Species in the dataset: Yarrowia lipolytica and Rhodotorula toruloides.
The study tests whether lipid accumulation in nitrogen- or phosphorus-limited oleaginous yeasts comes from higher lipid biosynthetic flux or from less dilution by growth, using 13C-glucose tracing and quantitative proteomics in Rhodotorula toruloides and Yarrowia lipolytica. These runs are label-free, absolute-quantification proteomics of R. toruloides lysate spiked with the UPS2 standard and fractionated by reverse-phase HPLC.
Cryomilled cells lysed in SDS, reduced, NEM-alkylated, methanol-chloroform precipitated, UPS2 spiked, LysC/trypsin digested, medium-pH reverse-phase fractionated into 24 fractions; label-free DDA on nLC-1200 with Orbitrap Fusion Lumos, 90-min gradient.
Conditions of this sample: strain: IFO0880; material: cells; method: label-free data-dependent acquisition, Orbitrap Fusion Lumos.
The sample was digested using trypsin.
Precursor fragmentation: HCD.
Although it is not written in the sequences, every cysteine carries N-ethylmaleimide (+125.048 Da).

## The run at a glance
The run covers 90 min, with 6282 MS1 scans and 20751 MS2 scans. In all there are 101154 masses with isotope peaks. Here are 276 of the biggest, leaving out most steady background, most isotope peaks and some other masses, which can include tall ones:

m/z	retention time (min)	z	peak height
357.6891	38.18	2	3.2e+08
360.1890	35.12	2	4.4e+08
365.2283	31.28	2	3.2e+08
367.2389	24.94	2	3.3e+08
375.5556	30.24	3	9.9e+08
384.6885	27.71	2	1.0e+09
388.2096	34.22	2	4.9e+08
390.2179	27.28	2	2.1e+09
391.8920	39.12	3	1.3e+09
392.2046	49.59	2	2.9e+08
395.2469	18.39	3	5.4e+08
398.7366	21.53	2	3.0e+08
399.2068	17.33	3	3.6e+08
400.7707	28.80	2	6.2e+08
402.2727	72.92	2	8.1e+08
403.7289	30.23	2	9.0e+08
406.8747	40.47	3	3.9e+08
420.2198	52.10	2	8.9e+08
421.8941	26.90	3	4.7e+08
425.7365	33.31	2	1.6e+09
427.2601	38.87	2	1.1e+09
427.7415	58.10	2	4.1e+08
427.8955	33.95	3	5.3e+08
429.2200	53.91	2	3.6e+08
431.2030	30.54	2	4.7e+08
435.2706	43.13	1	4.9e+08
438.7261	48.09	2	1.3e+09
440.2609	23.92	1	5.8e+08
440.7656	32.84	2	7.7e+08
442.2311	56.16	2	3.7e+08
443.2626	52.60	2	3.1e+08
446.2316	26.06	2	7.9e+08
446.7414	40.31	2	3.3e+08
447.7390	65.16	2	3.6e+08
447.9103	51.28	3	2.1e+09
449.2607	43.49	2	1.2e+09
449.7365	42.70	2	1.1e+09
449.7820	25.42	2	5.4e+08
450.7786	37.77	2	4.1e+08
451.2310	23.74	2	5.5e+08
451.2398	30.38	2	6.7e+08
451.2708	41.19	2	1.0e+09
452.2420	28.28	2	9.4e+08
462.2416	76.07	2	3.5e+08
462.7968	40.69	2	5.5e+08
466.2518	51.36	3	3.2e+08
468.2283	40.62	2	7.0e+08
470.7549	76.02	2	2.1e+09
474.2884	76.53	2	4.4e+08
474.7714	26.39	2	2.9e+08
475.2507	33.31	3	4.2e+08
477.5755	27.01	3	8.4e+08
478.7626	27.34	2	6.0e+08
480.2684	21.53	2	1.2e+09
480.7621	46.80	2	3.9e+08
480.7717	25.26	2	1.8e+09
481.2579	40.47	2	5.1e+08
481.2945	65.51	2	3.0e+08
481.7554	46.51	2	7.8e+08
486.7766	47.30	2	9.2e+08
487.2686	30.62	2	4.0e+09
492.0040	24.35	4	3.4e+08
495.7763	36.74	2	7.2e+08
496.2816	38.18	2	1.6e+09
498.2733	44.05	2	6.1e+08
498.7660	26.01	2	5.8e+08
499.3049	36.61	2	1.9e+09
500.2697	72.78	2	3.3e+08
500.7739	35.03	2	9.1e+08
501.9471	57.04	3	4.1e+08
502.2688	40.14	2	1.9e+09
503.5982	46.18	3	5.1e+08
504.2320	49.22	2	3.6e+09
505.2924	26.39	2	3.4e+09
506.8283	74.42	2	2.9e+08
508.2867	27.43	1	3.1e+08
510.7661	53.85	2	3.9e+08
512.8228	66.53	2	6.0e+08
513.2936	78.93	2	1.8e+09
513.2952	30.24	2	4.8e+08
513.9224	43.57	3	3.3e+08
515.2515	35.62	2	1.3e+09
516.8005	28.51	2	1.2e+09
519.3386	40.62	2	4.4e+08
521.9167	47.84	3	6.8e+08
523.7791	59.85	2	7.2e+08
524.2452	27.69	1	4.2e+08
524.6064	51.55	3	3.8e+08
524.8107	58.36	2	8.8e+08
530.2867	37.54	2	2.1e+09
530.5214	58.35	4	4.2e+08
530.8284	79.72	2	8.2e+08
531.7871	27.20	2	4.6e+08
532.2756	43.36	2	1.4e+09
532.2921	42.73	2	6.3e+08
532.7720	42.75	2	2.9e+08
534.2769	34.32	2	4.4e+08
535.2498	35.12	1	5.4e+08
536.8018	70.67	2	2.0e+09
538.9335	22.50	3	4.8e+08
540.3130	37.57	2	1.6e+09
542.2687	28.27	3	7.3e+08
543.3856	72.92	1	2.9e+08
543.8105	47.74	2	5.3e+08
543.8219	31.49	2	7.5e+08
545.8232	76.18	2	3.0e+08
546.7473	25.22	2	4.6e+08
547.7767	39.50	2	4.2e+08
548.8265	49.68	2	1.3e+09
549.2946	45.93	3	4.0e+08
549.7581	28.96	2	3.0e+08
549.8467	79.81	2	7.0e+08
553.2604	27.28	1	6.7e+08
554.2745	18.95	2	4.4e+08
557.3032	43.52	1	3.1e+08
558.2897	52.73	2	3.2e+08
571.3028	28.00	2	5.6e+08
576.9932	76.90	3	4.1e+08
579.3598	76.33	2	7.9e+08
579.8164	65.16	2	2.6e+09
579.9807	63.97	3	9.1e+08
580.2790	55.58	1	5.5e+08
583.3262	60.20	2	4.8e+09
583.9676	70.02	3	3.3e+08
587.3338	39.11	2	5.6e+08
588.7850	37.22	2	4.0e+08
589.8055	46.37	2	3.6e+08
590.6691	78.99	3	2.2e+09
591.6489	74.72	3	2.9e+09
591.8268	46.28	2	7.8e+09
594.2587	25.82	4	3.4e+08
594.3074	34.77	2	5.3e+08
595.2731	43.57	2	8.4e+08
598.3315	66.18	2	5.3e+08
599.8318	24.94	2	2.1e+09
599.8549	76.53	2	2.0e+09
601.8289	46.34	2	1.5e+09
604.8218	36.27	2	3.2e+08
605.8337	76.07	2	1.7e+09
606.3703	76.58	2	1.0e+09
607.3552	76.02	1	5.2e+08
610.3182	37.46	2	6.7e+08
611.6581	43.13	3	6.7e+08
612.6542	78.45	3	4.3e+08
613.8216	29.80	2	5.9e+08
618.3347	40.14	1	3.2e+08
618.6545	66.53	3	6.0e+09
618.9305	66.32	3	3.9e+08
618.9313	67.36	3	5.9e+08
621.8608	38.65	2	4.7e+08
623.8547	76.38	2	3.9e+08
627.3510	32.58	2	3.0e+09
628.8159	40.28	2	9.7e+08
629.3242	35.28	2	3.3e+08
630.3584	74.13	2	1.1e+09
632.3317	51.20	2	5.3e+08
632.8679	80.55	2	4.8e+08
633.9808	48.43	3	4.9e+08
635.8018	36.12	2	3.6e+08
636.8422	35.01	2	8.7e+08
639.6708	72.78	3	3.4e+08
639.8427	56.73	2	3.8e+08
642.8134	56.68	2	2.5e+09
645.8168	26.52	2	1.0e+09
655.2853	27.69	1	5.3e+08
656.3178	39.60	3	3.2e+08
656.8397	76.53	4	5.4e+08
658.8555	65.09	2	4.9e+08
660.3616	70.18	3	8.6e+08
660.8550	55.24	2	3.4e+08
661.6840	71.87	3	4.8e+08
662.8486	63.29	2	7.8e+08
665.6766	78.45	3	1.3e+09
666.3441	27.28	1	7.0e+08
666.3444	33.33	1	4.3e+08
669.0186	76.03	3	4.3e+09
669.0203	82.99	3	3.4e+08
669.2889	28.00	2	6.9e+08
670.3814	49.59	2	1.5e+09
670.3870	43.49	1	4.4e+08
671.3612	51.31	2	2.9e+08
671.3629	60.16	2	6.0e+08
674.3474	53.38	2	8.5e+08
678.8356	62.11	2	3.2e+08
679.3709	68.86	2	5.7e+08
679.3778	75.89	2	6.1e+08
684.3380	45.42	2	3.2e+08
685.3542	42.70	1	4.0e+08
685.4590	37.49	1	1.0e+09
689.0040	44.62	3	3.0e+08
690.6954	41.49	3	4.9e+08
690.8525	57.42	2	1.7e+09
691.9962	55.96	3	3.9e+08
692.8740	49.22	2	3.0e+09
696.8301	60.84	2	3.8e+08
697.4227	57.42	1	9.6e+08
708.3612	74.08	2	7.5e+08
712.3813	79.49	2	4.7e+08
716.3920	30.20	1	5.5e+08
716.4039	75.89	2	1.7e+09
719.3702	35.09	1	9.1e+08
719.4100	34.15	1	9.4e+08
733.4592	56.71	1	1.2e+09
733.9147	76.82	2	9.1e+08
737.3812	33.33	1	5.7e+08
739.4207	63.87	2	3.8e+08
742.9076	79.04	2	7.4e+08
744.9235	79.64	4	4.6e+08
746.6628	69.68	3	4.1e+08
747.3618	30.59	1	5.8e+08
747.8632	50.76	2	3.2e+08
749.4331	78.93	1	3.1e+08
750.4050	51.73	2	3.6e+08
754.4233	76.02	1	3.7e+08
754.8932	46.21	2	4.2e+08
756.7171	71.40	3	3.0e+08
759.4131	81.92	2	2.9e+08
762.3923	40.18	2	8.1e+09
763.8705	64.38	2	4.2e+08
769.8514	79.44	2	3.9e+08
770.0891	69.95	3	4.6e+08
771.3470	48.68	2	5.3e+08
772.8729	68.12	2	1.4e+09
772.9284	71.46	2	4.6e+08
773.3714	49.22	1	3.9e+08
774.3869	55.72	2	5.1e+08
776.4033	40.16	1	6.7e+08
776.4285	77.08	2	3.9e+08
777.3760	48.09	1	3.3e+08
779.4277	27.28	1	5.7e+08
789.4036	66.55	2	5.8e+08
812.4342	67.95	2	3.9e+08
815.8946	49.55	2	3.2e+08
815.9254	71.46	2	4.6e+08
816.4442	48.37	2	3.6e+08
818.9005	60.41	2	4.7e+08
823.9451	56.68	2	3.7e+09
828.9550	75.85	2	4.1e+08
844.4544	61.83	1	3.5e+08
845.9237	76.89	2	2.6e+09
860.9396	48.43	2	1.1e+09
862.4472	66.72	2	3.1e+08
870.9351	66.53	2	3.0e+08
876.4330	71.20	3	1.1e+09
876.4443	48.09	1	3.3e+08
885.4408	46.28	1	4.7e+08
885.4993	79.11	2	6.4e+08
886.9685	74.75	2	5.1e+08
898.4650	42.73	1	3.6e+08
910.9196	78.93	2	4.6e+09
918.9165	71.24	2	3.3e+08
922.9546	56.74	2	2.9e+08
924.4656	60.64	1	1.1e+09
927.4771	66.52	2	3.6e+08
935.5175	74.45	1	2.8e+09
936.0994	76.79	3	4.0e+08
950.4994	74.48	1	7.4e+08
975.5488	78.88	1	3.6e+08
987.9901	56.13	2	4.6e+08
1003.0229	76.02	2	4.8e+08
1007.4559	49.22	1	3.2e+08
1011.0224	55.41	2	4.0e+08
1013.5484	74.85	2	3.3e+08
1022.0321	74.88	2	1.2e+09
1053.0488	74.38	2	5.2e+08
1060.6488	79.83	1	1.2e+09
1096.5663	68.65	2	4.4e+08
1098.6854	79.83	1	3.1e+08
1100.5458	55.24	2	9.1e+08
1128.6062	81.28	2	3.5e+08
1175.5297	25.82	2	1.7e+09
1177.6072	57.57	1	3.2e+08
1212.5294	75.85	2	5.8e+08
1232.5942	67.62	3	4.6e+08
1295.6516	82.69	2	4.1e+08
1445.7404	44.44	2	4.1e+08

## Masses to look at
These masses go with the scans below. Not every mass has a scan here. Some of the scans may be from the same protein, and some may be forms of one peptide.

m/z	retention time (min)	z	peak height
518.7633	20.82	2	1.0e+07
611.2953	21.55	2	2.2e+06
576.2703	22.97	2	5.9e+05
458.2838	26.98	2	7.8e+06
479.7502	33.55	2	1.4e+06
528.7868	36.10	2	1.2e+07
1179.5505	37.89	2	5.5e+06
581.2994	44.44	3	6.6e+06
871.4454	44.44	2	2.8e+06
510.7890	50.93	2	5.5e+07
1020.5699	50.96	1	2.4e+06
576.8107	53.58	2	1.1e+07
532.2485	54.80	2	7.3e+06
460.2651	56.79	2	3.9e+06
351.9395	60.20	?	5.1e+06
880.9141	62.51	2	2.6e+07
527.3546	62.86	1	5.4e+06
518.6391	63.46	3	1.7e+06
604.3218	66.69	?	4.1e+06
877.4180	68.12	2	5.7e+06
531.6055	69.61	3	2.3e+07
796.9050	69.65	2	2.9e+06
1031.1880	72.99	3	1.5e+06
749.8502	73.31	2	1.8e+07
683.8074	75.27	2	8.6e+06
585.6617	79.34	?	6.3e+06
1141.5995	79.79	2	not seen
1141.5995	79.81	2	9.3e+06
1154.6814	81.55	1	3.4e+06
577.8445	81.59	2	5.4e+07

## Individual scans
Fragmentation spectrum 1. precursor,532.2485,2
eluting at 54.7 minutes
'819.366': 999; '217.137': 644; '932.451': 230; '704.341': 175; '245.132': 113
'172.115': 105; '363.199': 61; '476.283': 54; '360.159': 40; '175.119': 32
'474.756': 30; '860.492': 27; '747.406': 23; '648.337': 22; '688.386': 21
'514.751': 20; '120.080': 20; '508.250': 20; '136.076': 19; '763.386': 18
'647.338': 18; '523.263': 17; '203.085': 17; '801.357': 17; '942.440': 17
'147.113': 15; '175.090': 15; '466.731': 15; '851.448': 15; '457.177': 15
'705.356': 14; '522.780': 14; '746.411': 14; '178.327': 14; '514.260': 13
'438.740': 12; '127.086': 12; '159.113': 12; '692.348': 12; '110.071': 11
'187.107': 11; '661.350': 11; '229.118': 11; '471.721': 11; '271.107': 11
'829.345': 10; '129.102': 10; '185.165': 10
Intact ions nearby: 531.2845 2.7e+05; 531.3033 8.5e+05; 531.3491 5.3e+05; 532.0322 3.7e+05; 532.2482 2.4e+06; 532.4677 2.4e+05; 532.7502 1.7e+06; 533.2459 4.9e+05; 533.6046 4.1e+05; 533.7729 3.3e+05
Candidate: MIDCLSTR - 99%
Marked peaks: [(175.12, "y1"), (363.20, "y3"), (476.28, "y4"), (704.34, "y5"), (819.37, "y6"), (932.45, "y7"), (466.73, "y7++"), (245.13, "b2"), (360.16, "b3"), (801.36, "y6-H2O"), (217.14, "a2"), (229.12, "internal ID"), (457.18, "internal IDC")]

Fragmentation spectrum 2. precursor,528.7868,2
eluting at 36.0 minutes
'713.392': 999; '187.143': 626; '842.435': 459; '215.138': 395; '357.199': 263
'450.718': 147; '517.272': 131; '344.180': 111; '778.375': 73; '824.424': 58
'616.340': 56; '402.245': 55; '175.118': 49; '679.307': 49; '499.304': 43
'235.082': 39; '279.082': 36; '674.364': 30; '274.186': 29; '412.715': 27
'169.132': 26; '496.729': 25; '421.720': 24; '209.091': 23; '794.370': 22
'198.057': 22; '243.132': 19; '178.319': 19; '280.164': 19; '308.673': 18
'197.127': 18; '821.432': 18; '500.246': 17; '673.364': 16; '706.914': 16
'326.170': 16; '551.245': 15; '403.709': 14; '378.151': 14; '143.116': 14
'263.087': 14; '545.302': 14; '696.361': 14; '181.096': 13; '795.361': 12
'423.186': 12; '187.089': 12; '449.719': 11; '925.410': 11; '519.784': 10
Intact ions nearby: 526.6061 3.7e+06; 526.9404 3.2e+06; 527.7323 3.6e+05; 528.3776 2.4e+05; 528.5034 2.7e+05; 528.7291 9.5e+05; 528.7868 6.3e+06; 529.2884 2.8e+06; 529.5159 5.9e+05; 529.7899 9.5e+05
Candidate: TLEPVDQVR - 99%
Marked peaks: [(175.12, "y1"), (274.19, "y2"), (402.25, "y3"), (517.27, "y4"), (616.34, "y5"), (308.67, "y5++"), (713.39, "y6"), (357.20, "y6++"), (842.44, "y7"), (421.72, "y7++"), (215.14, "b2"), (344.18, "b3"), (500.25, "y4-NH3"), (696.36, "y6-NH3"), (824.42, "y7-H2O"), (412.72, "y7-H2O++"), (197.13, "b2-H2O"), (326.17, "b3-H2O"), (187.14, "a2"), (519.78, "prec-H2O++"), (243.13, "internal LE")]

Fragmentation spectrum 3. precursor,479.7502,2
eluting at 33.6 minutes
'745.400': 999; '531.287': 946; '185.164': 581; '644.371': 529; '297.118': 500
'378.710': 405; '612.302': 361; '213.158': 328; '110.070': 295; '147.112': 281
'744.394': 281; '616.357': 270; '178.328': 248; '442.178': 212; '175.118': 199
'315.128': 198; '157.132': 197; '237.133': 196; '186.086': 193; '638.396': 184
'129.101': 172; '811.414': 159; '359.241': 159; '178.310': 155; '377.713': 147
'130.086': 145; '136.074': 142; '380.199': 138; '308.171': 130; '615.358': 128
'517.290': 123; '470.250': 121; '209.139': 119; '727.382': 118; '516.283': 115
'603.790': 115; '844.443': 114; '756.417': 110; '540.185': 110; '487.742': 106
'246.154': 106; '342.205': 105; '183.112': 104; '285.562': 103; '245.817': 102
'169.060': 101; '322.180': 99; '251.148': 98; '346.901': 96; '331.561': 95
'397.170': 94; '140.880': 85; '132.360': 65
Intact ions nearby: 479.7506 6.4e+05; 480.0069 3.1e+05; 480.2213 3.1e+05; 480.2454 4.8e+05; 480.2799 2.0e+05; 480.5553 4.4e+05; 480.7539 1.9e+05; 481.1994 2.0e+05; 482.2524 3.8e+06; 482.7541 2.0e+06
Candidate: EGQLGDIAR - 85%; anything else - 15%
Marked peaks: [(175.12, "y1"), (246.15, "y2"), (359.24, "y3"), (531.29, "y5"), (644.37, "y6"), (315.13, "b3"), (377.71, "y7-H2O++"), (169.06, "b2-H2O"), (297.12, "b3-H2O")]

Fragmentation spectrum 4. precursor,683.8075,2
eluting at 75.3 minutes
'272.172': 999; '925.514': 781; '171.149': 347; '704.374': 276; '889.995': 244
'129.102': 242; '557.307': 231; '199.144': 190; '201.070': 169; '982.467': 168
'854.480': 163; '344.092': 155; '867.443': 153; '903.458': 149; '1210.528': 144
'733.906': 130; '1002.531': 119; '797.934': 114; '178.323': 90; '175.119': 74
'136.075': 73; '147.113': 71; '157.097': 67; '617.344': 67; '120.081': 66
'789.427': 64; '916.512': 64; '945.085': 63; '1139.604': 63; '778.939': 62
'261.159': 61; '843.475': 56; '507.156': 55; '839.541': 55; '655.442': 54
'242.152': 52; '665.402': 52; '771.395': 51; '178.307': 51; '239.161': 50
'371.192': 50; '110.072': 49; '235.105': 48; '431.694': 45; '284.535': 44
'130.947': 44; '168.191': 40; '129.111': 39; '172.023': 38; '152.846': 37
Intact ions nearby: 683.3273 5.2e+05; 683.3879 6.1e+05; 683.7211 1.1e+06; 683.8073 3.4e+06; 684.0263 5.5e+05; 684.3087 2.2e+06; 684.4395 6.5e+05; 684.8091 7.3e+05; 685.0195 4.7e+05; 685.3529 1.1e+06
Candidate: GVCDYFGIDPR - 99%
Marked peaks: [(175.12, "y1"), (272.17, "y2"), (557.31, "y5"), (704.37, "y6"), (867.44, "y7"), (982.47, "y8"), (1210.53, "y9"), (157.10, "b2"), (129.10, "a2"), (507.16, "internal CDY"), (120.08, "immonium F"), (136.08, "immonium Y")]

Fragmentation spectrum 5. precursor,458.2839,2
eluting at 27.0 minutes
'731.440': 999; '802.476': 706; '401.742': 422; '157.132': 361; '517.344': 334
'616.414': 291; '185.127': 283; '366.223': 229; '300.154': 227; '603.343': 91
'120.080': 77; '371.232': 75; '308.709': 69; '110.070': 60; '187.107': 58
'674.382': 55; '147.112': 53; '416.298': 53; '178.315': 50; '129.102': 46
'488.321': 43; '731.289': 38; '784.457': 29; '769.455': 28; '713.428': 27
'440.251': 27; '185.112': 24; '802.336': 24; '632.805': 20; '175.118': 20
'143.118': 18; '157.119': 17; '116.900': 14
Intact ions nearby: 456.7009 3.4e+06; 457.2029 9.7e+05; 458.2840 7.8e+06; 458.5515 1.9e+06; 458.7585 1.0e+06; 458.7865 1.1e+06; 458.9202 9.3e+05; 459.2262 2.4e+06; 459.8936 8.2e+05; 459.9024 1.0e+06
Candidate: IADVTLRK - 99%
Marked peaks: [(147.11, "y1"), (416.30, "y3"), (517.34, "y4"), (616.41, "y5"), (308.71, "y5++"), (731.44, "y6"), (366.22, "y6++"), (802.48, "y7"), (401.74, "y7++"), (185.13, "b2"), (300.15, "b3"), (769.46, "b7"), (129.10, "y1-H2O"), (713.43, "y6-H2O"), (157.13, "a2")]

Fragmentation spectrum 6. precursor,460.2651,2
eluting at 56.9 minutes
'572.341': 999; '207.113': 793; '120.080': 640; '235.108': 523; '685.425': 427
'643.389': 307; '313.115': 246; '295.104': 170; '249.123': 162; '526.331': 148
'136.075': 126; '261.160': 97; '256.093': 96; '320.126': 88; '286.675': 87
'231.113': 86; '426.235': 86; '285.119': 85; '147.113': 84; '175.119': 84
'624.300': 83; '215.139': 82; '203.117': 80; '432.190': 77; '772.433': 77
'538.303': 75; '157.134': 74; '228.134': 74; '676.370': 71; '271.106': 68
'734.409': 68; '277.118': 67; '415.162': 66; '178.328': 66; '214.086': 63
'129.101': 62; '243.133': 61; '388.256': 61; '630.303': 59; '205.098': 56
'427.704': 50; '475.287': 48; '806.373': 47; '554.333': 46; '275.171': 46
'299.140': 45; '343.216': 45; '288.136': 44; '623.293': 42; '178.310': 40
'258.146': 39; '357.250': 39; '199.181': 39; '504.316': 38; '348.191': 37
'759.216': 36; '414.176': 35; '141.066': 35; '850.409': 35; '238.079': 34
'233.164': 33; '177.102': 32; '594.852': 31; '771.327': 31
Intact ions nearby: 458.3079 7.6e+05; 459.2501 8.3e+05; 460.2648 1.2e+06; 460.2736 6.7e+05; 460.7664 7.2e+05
Candidate: SFLPSLQK - 90%
Marked peaks: [(147.11, "y1"), (275.17, "y2"), (388.26, "y3"), (475.29, "y4"), (572.34, "y5"), (286.68, "y5++"), (685.43, "y6"), (343.22, "y6++"), (235.11, "b2"), (348.19, "b3"), (129.10, "y1-H2O"), (258.15, "y2-NH3"), (554.33, "y5-H2O"), (207.11, "a2"), (233.16, "internal FL-CO"), (261.16, "internal FL"), (426.24, "internal PSLQ"), (120.08, "immonium F")]

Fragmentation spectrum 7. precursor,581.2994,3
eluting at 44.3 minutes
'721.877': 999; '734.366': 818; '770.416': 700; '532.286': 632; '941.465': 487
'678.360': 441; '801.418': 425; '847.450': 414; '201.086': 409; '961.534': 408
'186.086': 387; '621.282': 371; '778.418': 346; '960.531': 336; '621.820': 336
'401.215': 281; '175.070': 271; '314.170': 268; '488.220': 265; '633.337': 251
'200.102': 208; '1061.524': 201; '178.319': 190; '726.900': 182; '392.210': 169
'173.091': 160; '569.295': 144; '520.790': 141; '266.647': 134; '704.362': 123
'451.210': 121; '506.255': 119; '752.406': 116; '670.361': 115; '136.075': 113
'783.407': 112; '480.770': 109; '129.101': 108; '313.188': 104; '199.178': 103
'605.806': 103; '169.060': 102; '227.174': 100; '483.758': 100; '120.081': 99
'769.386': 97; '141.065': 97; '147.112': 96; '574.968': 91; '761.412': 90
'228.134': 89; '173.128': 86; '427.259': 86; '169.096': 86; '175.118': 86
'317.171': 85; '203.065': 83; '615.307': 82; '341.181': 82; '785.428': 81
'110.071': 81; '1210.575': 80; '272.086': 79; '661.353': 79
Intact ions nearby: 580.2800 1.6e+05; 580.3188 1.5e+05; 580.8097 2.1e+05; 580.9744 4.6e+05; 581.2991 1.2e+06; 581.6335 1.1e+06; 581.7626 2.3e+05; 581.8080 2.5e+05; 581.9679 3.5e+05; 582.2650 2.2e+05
Candidate: DSSIRPPSTPATPYPR - 99%
Marked peaks: [(175.12, "y1"), (532.29, "y4"), (266.65, "y4++"), (633.34, "y5"), (317.17, "y5++"), (801.42, "y7"), (401.22, "y7++"), (670.36, "y12++"), (726.90, "y13++"), (770.42, "y14++"), (203.07, "b2"), (941.47, "b9"), (605.81, "b12++"), (783.41, "y7-H2O"), (392.21, "y7-H2O++"), (661.35, "y12-H2O++"), (761.41, "y14-H2O++"), (272.09, "b3-H2O"), (175.07, "a2"), (136.08, "immonium Y")]

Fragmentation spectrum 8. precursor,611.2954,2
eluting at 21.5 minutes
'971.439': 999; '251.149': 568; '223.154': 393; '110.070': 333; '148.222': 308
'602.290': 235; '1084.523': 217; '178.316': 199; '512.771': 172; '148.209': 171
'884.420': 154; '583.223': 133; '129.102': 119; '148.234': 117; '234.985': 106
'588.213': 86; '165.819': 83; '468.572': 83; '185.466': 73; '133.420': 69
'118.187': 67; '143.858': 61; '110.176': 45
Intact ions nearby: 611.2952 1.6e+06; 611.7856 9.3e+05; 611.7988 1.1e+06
Candidate: HLSFSGSASSNK - 90%
Marked peaks: [(884.42, "y9"), (971.44, "y10"), (1084.52, "y11"), (251.15, "b2"), (129.10, "y1-H2O"), (223.15, "a2"), (602.29, "prec-H2O++"), (110.07, "immonium H")]

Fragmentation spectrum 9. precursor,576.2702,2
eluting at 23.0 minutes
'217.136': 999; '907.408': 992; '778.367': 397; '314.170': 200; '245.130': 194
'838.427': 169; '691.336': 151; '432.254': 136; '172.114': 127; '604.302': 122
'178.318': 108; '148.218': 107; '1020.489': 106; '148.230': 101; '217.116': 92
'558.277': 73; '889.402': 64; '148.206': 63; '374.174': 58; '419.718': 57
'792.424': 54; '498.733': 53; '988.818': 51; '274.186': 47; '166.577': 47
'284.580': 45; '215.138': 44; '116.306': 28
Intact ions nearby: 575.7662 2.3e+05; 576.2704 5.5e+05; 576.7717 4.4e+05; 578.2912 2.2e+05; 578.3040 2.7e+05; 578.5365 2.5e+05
Candidate: MIESSGDGTVR - 99%
Marked peaks: [(274.19, "y2"), (432.25, "y4"), (604.30, "y6"), (691.34, "y7"), (778.37, "y8"), (907.41, "y9"), (1020.49, "y10"), (245.13, "b2"), (374.17, "b3"), (889.40, "y9-H2O"), (217.14, "a2")]

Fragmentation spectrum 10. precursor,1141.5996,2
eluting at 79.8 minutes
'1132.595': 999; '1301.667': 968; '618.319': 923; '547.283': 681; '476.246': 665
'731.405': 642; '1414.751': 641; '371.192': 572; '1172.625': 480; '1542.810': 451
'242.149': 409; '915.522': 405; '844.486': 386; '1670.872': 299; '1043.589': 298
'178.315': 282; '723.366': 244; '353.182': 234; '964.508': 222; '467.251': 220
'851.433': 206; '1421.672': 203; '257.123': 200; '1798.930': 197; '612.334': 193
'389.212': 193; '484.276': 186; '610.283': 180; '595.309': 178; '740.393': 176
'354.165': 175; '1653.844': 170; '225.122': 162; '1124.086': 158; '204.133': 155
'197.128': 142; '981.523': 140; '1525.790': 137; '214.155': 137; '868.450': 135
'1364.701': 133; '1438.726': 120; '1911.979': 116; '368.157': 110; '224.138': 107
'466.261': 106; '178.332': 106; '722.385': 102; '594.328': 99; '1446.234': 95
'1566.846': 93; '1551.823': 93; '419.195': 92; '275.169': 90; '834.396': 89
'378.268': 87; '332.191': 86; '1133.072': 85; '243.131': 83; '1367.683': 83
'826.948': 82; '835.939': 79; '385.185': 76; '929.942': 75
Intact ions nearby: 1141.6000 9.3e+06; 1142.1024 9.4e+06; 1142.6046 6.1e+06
Candidate: QLELQQQLEEQALLAASGGAGK - 99%
Marked peaks: [(204.13, "y2"), (275.17, "y3"), (332.19, "y4"), (389.21, "y5"), (476.25, "y6"), (547.28, "y7"), (618.32, "y8"), (731.41, "y9"), (844.49, "y10"), (915.52, "y11"), (1043.59, "y12"), (1172.63, "y13"), (1301.67, "y14"), (1414.75, "y15"), (1542.81, "y16"), (1670.87, "y17"), (835.94, "y17++"), (1798.93, "y18"), (242.15, "b2"), (371.19, "b3"), (484.28, "b4"), (612.33, "b5"), (740.39, "b6"), (868.45, "b7"), (981.52, "b8"), (1367.68, "b11"), (1438.73, "b12"), (1525.79, "y16-NH3"), (1653.84, "y17-NH3"), (224.14, "b2-H2O"), (225.12, "b2-NH3"), (353.18, "b3-H2O"), (354.17, "b3-NH3"), (466.26, "b4-H2O"), (467.25, "b4-NH3"), (594.33, "b5-H2O"), (595.31, "b5-NH3"), (722.39, "b6-H2O"), (723.37, "b6-NH3"), (851.43, "b7-NH3"), (964.51, "b8-NH3"), (1421.67, "b12-NH3"), (214.16, "a2"), (1132.60, "prec-H2O++"), (243.13, "internal LE"), (257.12, "internal QQ"), (385.19, "internal QQQ")]

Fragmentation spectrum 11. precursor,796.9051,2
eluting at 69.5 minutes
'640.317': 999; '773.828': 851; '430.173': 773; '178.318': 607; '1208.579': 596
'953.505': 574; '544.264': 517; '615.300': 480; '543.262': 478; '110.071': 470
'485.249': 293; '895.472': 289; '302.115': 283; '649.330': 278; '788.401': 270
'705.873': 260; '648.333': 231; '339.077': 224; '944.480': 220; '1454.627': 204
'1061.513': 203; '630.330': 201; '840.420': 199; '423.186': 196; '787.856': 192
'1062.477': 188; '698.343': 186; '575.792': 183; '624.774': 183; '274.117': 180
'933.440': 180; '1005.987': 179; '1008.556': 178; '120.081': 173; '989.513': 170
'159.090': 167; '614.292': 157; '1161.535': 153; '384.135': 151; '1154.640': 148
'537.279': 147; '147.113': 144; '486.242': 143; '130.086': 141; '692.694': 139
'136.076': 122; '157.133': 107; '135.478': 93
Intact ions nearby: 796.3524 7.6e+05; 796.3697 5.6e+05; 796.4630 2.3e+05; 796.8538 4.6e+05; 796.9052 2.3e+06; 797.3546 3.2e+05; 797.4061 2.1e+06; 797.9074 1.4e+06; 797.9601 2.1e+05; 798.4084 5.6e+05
Candidate: WFNHLAALPPCAK - 99%
Marked peaks: [(147.11, "y1"), (543.26, "y4"), (640.32, "y5"), (895.47, "y8"), (1008.56, "y9"), (630.33, "y11++"), (698.34, "b5"), (840.42, "b7"), (953.51, "b8"), (130.09, "y1-NH3"), (788.40, "prec-NH3++"), (110.07, "immonium H"), (120.08, "immonium F"), (159.09, "immonium W")]

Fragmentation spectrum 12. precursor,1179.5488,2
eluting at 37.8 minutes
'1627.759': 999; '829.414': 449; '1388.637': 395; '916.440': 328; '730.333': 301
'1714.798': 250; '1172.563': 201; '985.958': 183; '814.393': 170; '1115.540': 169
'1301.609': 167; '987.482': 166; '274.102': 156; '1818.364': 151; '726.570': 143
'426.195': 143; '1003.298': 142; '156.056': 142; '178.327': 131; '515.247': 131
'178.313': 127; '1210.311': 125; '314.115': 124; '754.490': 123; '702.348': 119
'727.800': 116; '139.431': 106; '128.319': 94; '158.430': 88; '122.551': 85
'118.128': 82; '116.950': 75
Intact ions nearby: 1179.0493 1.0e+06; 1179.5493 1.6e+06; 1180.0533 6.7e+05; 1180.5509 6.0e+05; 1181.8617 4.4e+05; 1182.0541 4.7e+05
Candidate: SDALGAQSPAASEGGAASPEGAAAGTR as its M+1 isotope - 90%
Marked peaks: [(829.41, "y9"), (916.44, "y10"), (987.48, "y11"), (1115.54, "y13"), (1172.56, "y14"), (1301.61, "y15"), (1388.64, "y16"), (1627.76, "y19"), (814.39, "y19++"), (1714.80, "y20"), (985.96, "y23++"), (274.10, "b3"), (515.25, "b6"), (730.33, "b8"), (426.20, "b5-H2O")]

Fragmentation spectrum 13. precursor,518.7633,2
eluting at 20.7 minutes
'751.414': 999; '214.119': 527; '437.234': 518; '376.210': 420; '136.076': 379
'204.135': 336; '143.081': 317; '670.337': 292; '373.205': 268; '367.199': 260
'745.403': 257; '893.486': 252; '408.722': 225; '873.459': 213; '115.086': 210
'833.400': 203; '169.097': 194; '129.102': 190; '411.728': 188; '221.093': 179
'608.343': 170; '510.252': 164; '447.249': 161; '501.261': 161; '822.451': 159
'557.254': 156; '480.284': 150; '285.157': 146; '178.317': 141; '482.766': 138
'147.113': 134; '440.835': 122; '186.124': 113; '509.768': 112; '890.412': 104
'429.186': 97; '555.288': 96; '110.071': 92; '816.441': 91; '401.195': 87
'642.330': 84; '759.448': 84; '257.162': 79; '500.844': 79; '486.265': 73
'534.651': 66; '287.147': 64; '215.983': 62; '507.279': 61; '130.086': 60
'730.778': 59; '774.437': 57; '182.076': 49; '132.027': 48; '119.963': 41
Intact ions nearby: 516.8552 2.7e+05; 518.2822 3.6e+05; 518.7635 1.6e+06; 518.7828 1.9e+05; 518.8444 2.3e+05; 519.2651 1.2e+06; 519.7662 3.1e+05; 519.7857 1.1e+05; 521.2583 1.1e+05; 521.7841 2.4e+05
Candidate: YGAHQLYGK - 99%
Marked peaks: [(147.11, "y1"), (204.14, "y2"), (367.20, "y3"), (480.28, "y4"), (608.34, "y5"), (745.40, "y6"), (373.21, "y6++"), (816.44, "y7"), (408.72, "y7++"), (873.46, "y8"), (437.23, "y8++"), (221.09, "b2"), (429.19, "b4"), (557.25, "b5"), (670.34, "b6"), (833.40, "b7"), (890.41, "b8"), (129.10, "y1-H2O"), (130.09, "y1-NH3"), (186.12, "y2-H2O"), (401.20, "a4"), (509.77, "prec-H2O++"), (510.25, "prec-NH3++"), (110.07, "immonium H"), (136.08, "immonium Y")]

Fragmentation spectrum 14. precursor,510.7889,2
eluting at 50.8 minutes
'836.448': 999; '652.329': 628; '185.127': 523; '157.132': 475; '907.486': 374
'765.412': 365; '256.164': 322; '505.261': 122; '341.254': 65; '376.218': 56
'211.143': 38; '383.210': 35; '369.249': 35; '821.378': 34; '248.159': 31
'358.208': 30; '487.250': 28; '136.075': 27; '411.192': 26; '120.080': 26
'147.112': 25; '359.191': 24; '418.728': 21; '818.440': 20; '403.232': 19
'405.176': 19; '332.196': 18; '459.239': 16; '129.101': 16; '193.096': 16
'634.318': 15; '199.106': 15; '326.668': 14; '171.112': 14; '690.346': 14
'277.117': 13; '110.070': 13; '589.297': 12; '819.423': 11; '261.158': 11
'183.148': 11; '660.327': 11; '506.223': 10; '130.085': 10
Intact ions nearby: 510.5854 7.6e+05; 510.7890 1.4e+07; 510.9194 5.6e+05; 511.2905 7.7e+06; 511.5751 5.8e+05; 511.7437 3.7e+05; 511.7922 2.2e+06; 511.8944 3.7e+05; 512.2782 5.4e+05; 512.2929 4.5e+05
Candidate: LAALFEQTK - 99%
Marked peaks: [(147.11, "y1"), (248.16, "y2"), (376.22, "y3"), (505.26, "y4"), (652.33, "y5"), (326.67, "y5++"), (765.41, "y6"), (383.21, "y6++"), (836.45, "y7"), (418.73, "y7++"), (907.49, "y8"), (185.13, "b2"), (256.16, "b3"), (369.25, "b4"), (129.10, "y1-H2O"), (130.09, "y1-NH3"), (358.21, "y3-H2O"), (359.19, "y3-NH3"), (487.25, "y4-H2O"), (634.32, "y5-H2O"), (818.44, "y7-H2O"), (819.42, "y7-NH3"), (157.13, "a2"), (341.25, "a4"), (261.16, "internal LF"), (277.12, "internal FE"), (332.20, "internal ALF"), (403.23, "internal AALF"), (405.18, "internal FEQ"), (506.22, "internal FEQT"), (120.08, "immonium F")]

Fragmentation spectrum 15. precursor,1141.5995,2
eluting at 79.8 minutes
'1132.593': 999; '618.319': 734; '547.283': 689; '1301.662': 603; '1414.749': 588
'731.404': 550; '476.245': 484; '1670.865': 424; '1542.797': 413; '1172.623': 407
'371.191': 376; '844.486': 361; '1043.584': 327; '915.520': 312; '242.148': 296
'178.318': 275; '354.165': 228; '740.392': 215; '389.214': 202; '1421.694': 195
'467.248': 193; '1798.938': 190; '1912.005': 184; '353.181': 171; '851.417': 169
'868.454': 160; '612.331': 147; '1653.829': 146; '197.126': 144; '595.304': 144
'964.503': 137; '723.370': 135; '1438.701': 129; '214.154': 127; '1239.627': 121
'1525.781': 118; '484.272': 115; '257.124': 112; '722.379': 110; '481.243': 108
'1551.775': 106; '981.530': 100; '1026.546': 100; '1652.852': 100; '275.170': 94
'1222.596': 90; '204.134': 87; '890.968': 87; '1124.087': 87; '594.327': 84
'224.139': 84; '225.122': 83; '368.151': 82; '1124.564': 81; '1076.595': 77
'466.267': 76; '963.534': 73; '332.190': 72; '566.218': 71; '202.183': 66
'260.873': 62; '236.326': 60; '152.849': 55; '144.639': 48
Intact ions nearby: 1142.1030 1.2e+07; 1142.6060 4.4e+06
The same precursor as scan 10 and at about the same time. Recurring here: scan 10's y11, y12, y13, y14, y15, y16, y17 and y18.
Candidate: QLELQQQLEEQALLAASGGAGK - 99%
Marked peaks: [(204.13, "y2"), (275.17, "y3"), (332.19, "y4"), (389.21, "y5"), (476.25, "y6"), (547.28, "y7"), (618.32, "y8"), (731.40, "y9"), (844.49, "y10"), (915.52, "y11"), (1043.58, "y12"), (1172.62, "y13"), (1301.66, "y14"), (1414.75, "y15"), (1542.80, "y16"), (1670.87, "y17"), (1798.94, "y18"), (1912.01, "y19"), (242.15, "b2"), (371.19, "b3"), (484.27, "b4"), (612.33, "b5"), (740.39, "b6"), (868.45, "b7"), (981.53, "b8"), (1239.63, "b10"), (1438.70, "b12"), (1551.78, "b13"), (1026.55, "y12-NH3"), (1525.78, "y16-NH3"), (1652.85, "y17-H2O"), (1653.83, "y17-NH3"), (890.97, "y18-H2O++"), (224.14, "b2-H2O"), (225.12, "b2-NH3"), (353.18, "b3-H2O"), (354.17, "b3-NH3"), (466.27, "b4-H2O"), (467.25, "b4-NH3"), (594.33, "b5-H2O"), (595.30, "b5-NH3"), (722.38, "b6-H2O"), (723.37, "b6-NH3"), (851.42, "b7-NH3"), (963.53, "b8-H2O"), (964.50, "b8-NH3"), (1222.60, "b10-NH3"), (1421.69, "b12-NH3"), (214.15, "a2"), (1132.59, "prec-H2O++"), (257.12, "internal QQ")]

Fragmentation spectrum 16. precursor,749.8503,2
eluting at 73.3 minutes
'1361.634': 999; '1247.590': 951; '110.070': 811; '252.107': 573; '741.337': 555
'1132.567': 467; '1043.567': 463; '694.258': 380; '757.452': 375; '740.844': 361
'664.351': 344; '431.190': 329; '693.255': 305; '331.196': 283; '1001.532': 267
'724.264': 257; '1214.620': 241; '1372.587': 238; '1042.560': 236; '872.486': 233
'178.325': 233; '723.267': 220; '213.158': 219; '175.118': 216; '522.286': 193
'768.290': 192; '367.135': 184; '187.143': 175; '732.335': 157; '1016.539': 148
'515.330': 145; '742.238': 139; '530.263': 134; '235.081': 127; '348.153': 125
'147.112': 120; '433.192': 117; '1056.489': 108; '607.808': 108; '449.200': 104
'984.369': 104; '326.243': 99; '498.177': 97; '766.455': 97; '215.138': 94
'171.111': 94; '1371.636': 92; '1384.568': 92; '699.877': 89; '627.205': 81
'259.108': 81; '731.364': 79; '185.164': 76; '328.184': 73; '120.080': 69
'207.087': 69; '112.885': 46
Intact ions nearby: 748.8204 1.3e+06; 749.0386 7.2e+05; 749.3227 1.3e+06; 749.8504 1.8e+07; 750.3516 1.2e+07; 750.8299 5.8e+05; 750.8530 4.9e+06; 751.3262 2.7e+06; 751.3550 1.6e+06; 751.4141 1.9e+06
Candidate: HNDMEDLENLLR - 99%
Marked peaks: [(175.12, "y1"), (515.33, "y4"), (757.45, "y6"), (872.49, "y7"), (1001.53, "y8"), (1132.57, "y9"), (1247.59, "y10"), (1361.63, "y11"), (252.11, "b2"), (367.14, "b3"), (498.18, "b4"), (742.24, "b6"), (984.37, "b8"), (235.08, "b2-NH3"), (740.84, "prec-H2O++"), (741.34, "prec-NH3++"), (110.07, "immonium H")]

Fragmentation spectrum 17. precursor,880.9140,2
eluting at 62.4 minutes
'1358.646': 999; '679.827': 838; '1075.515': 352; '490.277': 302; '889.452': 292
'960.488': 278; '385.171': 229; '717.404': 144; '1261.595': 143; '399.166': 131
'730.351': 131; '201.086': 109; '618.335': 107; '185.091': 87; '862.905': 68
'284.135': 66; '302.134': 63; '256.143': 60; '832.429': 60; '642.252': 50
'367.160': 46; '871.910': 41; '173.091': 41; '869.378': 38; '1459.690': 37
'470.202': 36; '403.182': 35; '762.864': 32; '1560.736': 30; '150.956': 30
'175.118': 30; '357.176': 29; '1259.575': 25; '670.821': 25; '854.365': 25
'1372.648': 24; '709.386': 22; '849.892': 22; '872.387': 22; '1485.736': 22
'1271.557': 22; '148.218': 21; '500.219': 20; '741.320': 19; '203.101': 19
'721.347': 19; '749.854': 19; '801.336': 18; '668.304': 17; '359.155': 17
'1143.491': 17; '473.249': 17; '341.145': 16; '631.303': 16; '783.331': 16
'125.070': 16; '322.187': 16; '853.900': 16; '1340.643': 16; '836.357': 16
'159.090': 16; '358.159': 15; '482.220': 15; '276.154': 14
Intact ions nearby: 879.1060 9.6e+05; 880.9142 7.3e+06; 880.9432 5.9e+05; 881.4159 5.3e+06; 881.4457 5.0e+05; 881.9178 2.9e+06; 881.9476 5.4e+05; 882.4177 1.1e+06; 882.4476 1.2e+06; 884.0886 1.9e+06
Candidate: AETTPWDAGDVQPAFR - 99%
Marked peaks: [(175.12, "y1"), (322.19, "y2"), (490.28, "y4"), (618.34, "y5"), (717.40, "y6"), (832.43, "y7"), (889.45, "y8"), (960.49, "y9"), (1075.52, "y10"), (1261.60, "y11"), (631.30, "y11++"), (1358.65, "y12"), (679.83, "y12++"), (1459.69, "y13"), (730.35, "y13++"), (1560.74, "y14"), (201.09, "b2"), (302.13, "b3"), (403.18, "b4"), (801.34, "b7"), (1143.49, "b11"), (1271.56, "b12"), (473.25, "y4-NH3"), (1340.64, "y12-H2O"), (670.82, "y12-H2O++"), (721.35, "y13-H2O++"), (385.17, "b4-H2O"), (482.22, "b5-H2O"), (668.30, "b6-H2O"), (783.33, "b7-H2O"), (854.37, "b8-H2O"), (173.09, "a2"), (871.91, "prec-H2O++"), (185.09, "internal TT-H2O"), (203.10, "internal TT"), (399.17, "internal PWD"), (470.20, "internal PWDA"), (642.25, "internal PWDAGD"), (159.09, "immonium W")]

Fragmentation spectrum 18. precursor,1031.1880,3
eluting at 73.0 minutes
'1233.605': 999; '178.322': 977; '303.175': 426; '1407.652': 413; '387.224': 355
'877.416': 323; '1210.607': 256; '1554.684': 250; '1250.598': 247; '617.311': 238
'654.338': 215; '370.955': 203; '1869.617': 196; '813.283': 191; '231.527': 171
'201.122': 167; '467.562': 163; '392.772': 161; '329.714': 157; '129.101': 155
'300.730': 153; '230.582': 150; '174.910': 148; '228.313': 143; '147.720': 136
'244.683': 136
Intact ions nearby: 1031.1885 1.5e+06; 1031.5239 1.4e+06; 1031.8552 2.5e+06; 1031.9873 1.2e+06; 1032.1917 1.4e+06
Candidate: SVLSPSTPSLAQQQLFSSPSTASTSAIDQR - 60%; anything else - 40%
Marked peaks: [(303.18, "y2"), (1233.61, "y12"), (617.31, "y12++"), (1407.65, "y14"), (1210.61, "y23++"), (387.22, "b4"), (654.34, "b7-H2O"), (201.12, "internal LS")]

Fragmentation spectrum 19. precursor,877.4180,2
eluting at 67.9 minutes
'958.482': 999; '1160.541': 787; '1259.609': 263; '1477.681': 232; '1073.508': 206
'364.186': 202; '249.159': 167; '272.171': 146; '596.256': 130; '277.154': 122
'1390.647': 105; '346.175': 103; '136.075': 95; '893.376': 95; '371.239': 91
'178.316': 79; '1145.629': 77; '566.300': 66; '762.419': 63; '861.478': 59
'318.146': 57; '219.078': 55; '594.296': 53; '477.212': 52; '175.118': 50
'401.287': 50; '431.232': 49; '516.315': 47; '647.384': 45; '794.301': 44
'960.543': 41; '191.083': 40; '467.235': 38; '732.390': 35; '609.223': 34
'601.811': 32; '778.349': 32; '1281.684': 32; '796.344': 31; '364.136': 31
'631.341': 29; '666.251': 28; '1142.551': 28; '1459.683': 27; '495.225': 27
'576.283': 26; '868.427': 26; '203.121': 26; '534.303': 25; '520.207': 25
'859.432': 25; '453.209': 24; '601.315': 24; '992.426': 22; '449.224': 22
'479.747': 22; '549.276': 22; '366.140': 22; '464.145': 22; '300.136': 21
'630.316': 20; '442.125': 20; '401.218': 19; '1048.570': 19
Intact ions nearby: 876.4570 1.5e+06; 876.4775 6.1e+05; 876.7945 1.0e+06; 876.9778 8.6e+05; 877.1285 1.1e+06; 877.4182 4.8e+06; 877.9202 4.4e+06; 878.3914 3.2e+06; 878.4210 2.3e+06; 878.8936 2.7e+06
Candidate: LYSMVSDPETDDLIR - 99%
Marked peaks: [(175.12, "y1"), (401.29, "y3"), (516.32, "y4"), (631.34, "y5"), (732.39, "y6"), (958.48, "y8"), (479.75, "y8++"), (1073.51, "y9"), (1160.54, "y10"), (1259.61, "y11"), (630.32, "y11++"), (1390.65, "y12"), (1477.68, "y13"), (277.15, "b2"), (364.19, "b3"), (495.23, "b4"), (594.30, "b5"), (796.34, "b7"), (1459.68, "y13-H2O"), (346.18, "b3-H2O"), (477.21, "b4-H2O"), (576.28, "b5-H2O"), (778.35, "b7-H2O"), (249.16, "a2"), (467.24, "a4"), (566.30, "a5"), (191.08, "internal SM-CO"), (219.08, "internal SM"), (300.14, "internal SMV-H2O"), (318.15, "internal SMV"), (136.08, "immonium Y")]

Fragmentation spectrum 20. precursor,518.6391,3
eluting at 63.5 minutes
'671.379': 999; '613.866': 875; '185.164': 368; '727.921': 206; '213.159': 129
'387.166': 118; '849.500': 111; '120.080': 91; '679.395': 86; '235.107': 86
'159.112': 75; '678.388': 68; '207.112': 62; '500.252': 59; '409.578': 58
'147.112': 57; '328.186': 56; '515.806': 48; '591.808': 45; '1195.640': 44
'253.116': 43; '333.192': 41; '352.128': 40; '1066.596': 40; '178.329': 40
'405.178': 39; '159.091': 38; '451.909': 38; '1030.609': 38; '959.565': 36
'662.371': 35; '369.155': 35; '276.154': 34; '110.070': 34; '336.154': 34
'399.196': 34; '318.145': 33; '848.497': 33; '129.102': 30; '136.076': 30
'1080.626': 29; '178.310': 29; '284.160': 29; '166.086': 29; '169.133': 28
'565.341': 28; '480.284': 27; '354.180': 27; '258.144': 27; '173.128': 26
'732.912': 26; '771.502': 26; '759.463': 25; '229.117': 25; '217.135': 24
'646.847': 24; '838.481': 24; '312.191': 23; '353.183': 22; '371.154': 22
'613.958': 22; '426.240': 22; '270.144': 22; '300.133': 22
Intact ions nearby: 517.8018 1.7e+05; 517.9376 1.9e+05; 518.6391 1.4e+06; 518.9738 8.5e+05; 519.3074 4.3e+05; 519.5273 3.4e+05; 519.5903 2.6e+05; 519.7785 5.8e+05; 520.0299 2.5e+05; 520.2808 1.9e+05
Candidate: VIDPVAPRFVALEK - 99%
Marked peaks: [(147.11, "y1"), (276.15, "y2"), (959.57, "y8"), (480.28, "y8++"), (1030.61, "y9"), (515.81, "y9++"), (565.34, "y10++"), (613.87, "y11++"), (409.58, "y11+++"), (671.38, "y12++"), (727.92, "y13++"), (213.16, "b2"), (328.19, "b3"), (848.50, "b8"), (129.10, "y1-H2O"), (258.14, "y2-H2O"), (662.37, "y12-H2O++"), (185.16, "a2"), (229.12, "internal ID"), (120.08, "immonium F")]

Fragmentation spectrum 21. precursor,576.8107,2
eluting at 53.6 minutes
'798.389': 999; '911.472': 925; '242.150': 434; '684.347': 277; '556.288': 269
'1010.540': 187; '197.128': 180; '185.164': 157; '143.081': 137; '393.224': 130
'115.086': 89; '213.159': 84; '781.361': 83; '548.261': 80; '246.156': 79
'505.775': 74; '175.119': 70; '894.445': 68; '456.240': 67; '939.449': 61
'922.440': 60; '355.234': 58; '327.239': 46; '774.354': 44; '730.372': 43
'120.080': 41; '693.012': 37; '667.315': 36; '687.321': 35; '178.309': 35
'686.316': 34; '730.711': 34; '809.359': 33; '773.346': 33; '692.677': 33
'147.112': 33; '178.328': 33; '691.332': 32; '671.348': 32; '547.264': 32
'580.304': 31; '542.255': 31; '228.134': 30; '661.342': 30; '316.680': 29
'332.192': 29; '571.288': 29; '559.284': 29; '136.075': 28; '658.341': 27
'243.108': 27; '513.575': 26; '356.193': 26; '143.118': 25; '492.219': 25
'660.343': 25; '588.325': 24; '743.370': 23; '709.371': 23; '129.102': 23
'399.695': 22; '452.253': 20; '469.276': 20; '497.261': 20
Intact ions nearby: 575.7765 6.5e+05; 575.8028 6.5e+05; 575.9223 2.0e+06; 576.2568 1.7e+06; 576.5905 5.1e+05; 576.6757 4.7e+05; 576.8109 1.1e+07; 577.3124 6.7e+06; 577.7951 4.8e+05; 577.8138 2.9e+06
Candidate: AAVLNQYFAR - 99%
Marked peaks: [(175.12, "y1"), (246.16, "y2"), (393.22, "y3"), (556.29, "y4"), (684.35, "y5"), (798.39, "y6"), (399.70, "y6++"), (911.47, "y7"), (456.24, "y7++"), (1010.54, "y8"), (505.78, "y8++"), (143.08, "b2"), (242.15, "b3"), (355.23, "b4"), (469.28, "b5"), (667.32, "y5-NH3"), (781.36, "y6-NH3"), (894.45, "y7-NH3"), (497.26, "y8-NH3++"), (452.25, "b5-NH3"), (580.30, "b6-NH3"), (743.37, "b7-NH3"), (115.09, "a2"), (327.24, "a4"), (185.16, "internal VL-CO"), (213.16, "internal VL"), (228.13, "internal LN"), (243.11, "internal NQ"), (356.19, "internal LNQ"), (120.08, "immonium F"), (136.08, "immonium Y")]

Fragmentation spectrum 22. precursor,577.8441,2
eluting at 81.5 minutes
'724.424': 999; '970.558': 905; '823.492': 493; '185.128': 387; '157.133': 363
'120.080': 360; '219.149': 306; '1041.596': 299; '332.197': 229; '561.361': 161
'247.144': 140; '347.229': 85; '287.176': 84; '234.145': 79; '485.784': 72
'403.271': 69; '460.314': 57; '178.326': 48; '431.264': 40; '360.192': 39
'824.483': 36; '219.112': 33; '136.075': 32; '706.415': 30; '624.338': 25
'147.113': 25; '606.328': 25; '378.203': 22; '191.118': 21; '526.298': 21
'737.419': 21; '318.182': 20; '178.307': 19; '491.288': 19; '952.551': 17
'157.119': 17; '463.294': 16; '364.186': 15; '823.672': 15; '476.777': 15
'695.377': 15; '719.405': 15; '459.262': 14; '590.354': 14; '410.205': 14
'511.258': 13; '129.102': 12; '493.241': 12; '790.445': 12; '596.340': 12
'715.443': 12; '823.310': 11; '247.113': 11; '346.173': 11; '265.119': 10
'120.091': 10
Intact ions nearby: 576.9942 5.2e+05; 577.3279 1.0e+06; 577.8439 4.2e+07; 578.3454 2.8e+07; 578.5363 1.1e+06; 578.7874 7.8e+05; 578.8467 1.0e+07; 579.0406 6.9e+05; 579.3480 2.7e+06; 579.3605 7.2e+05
Candidate: LAFVYTLLSK - 99%
Marked peaks: [(147.11, "y1"), (234.15, "y2"), (347.23, "y3"), (460.31, "y4"), (561.36, "y5"), (724.42, "y6"), (823.49, "y7"), (970.56, "y8"), (485.78, "y8++"), (1041.60, "y9"), (185.13, "b2"), (332.20, "b3"), (431.26, "b4"), (695.38, "b6"), (129.10, "y1-H2O"), (706.42, "y6-H2O"), (952.55, "y8-H2O"), (476.78, "y8-H2O++"), (790.45, "b7-H2O"), (157.13, "a2"), (403.27, "a4"), (191.12, "internal AF-CO"), (219.11, "internal AF"), (219.15, "internal FV-CO"), (247.14, "internal FV"), (265.12, "internal YT"), (318.18, "internal AFV"), (346.17, "internal VYT-H2O"), (360.19, "internal YTL-H2O"), (364.19, "internal VYT"), (378.20, "internal YTL"), (410.21, "internal FVY"), (491.29, "internal YTLL"), (511.26, "internal FVYT"), (120.08, "immonium F"), (136.08, "immonium Y")]

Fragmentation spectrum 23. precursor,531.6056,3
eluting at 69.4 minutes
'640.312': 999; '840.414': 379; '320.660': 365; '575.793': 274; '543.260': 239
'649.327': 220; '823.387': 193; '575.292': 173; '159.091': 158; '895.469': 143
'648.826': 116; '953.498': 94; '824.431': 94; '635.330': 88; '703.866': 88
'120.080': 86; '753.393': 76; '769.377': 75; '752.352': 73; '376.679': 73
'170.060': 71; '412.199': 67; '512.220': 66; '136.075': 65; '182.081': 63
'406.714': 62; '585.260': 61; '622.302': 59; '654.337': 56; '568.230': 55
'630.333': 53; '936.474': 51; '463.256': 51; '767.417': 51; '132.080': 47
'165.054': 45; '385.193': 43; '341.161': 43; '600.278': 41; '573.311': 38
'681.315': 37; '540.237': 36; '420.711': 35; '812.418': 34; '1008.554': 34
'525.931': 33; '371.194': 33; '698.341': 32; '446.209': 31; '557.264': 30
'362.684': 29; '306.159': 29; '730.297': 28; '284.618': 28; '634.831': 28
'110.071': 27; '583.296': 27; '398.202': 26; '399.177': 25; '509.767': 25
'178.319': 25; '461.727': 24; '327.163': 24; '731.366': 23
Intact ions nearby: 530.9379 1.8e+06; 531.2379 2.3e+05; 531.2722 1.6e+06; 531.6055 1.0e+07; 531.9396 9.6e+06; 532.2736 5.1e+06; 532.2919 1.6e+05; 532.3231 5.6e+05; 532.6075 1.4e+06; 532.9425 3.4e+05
Same neutral mass as scan 11, at another charge and at about the same time. Shared peaks include scan 11's b5, b7, b8, y4, y5, y8, y9 and y11++.
Candidate: WFNHLAALPPCAK - 99%
Marked peaks: [(446.21, "y3"), (543.26, "y4"), (640.31, "y5"), (320.66, "y5++"), (753.39, "y6"), (824.43, "y7"), (895.47, "y8"), (1008.55, "y9"), (573.31, "y10++"), (630.33, "y11++"), (703.87, "y12++"), (585.26, "b4"), (698.34, "b5"), (769.38, "b6"), (385.19, "b6++"), (840.41, "b7"), (420.71, "b7++"), (953.50, "b8"), (568.23, "b4-NH3"), (284.62, "b4-NH3++"), (681.32, "b5-NH3"), (341.16, "b5-NH3++"), (752.35, "b6-NH3"), (376.68, "b6-NH3++"), (823.39, "b7-NH3"), (412.20, "b7-NH3++"), (936.47, "b8-NH3"), (306.16, "a2"), (557.26, "a4"), (812.42, "a7"), (525.93, "prec-NH3+++"), (399.18, "internal FNH"), (110.07, "immonium H"), (120.08, "immonium F"), (159.09, "immonium W")]

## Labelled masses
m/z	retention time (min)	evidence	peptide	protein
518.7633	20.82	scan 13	YGAHQLYGK	BY PROTMAP: gi|472587293|gb|EMS24792.1| Rho guanyl-nucleotide exchange factor [Rhodosporidium toruloides NP11] gi|647401220|emb|CDR47302.1| RHTO0S14e01948g1_1 [Rhodosporidium toruloides] (A0A0K3CAI0)
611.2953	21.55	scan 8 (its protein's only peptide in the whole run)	HLSFSGSASSNK	BY PROTMAP: gi|342319421|gb|EGU11370.1| Proteophosphoglycan ppg4 [Rhodotorula glutinis ATCC 204091] (A0A0K3CGA2) (rests on one peptide)
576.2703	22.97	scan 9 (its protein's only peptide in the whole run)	MIESSGDGTVR	FGENESH: predicted gene_5.471 protein (A0A0K3CEW5) (rests on one peptide)
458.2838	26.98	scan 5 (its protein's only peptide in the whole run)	IADVTLRK	B-related factor 1 (A0A0K3C8N2) (rests on one peptide)
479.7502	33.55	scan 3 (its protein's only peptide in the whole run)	EGQLGDIAR	FGENESH: predicted gene_2.412 protein (A0A0K3C9R3) (rests on one peptide)
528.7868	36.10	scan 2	TLEPVDQVR	BY PROTMAP: gi|472587293|gb|EMS24792.1| Rho guanyl-nucleotide exchange factor [Rhodosporidium toruloides NP11] gi|647401220|emb|CDR47302.1| RHTO0S14e01948g1_1 [Rhodosporidium toruloides] (A0A0K3CAI0)
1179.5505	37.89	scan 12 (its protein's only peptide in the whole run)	SDALGAQSPAASEGGAASPEGAAAGTR as its M+1 isotope	FGENESH: predicted gene_10.100 protein (A0A0K3CL37) (rests on one peptide)
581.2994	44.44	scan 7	DSSIRPPSTPATPYPR	BY PROTMAP: gi|472582360|gb|EMS20052.1| syntaxin 16 [Rhodosporidium toruloides NP11] gi|647400264|emb|CDR45574.1| RHTO0S11e02124g1_1 [Rhodosporidium toruloides] (A0A0K3C7S0)
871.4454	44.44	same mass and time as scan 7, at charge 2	DSSIRPPSTPATPYPR	BY PROTMAP: gi|472582360|gb|EMS20052.1| syntaxin 16 [Rhodosporidium toruloides NP11] gi|647400264|emb|CDR45574.1| RHTO0S11e02124g1_1 [Rhodosporidium toruloides] (A0A0K3C7S0)
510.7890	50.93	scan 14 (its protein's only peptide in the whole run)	LAALFEQTK	Signal recognition particle subunit SRP14 (A0A0K3C4R3) (rests on one peptide)
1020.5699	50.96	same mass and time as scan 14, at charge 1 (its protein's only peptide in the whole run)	LAALFEQTK	Signal recognition particle subunit SRP14 (A0A0K3C4R3) (rests on one peptide)
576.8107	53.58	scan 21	AAVLNQYFAR	glutamate--tRNA ligase (A0A0K3CNL8)
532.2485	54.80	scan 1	MIDCLSTR	FGENESH: predicted gene_6.231 protein (A0A0K3CET5)
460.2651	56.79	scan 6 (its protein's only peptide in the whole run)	SFLPSLQK	RNA helicase (A0A0K3CQ33) (rests on one peptide)
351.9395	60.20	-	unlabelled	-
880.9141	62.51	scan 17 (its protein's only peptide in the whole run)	AETTPWDAGDVQPAFR	Thiol methyltransferase 1 (A0A0K3C569) (rests on one peptide)
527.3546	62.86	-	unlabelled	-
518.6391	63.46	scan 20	VIDPVAPRFVALEK	glutamate--tRNA ligase (A0A0K3CNL8)
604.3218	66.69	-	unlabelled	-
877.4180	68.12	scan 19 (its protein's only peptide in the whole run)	LYSMVSDPETDDLIR	FGENESH: predicted gene_10.100 protein (A0A0K3CL37) (rests on one peptide)
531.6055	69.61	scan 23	WFNHLAALPPCAK	glutamate--tRNA ligase (A0A0K3CNL8)
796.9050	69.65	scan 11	WFNHLAALPPCAK	glutamate--tRNA ligase (A0A0K3CNL8)
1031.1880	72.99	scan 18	SVLSPSTPSLAQQQLFSSPSTASTSAIDQR (uncertain)	BY PROTMAP: gi|472582360|gb|EMS20052.1| syntaxin 16 [Rhodosporidium toruloides NP11] gi|647400264|emb|CDR45574.1| RHTO0S11e02124g1_1 [Rhodosporidium toruloides] (A0A0K3C7S0), if the peptide is right
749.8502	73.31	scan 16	HNDMEDLENLLR	serine C-palmitoyltransferase (A0A0K3CLU2)
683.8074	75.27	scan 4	GVCDYFGIDPR	serine C-palmitoyltransferase (A0A0K3CLU2)
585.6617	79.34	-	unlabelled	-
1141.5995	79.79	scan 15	QLELQQQLEEQALLAASGGAGK	FGENESH: predicted gene_6.231 protein (A0A0K3CET5)
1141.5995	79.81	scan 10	QLELQQQLEEQALLAASGGAGK	FGENESH: predicted gene_6.231 protein (A0A0K3CET5)
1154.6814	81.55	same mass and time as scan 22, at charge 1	LAFVYTLLSK	glutamate--tRNA ligase (A0A0K3CNL8)
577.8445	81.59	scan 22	LAFVYTLLSK	glutamate--tRNA ligase (A0A0K3CNL8)

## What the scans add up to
- Scans 1, 10 and 15: 2 peptides of FGENESH: predicted gene_6.231 protein (FGENESH: predicted gene_6.231, A0A0K3CET5). These scans cover residues 109-130 and 494-501 of its 858 residues.
- Scans 2 and 13: 2 peptides of BY PROTMAP: gi|472587293|gb|EMS24792.1| Rho guanyl-nucleotide exchange factor [Rhodosporidium toruloides NP11] gi|647401220|emb|CDR47302.1| RHTO0S14e01948g1_1 [Rhodosporidium toruloides] (FGENESH: predicted gene_2.580, A0A0K3CAI0). These scans cover residues 907-915 and 1311-1319 of its 1547 residues.
- Scans 4 and 16: 2 peptides of serine C-palmitoyltransferase (FGENESH: predicted gene_10.103, A0A0K3CLU2). These scans cover residues 452-463 and 528-538 of its 747 residues.
- Scans 11, 20, 21, 22 and 23: 4 peptides of glutamate--tRNA ligase (FGENESH: predicted gene_13.274, A0A0K3CNL8). These scans cover residues 160-172, 236-245, 445-454 and 518-531 of its 835 residues.
- Scans 12 and 19: 2 peptides of FGENESH: predicted gene_10.100 protein (FGENESH: predicted gene_10.100, A0A0K3CL37). These scans cover residues 60-74 and 696-722 of its 730 residues.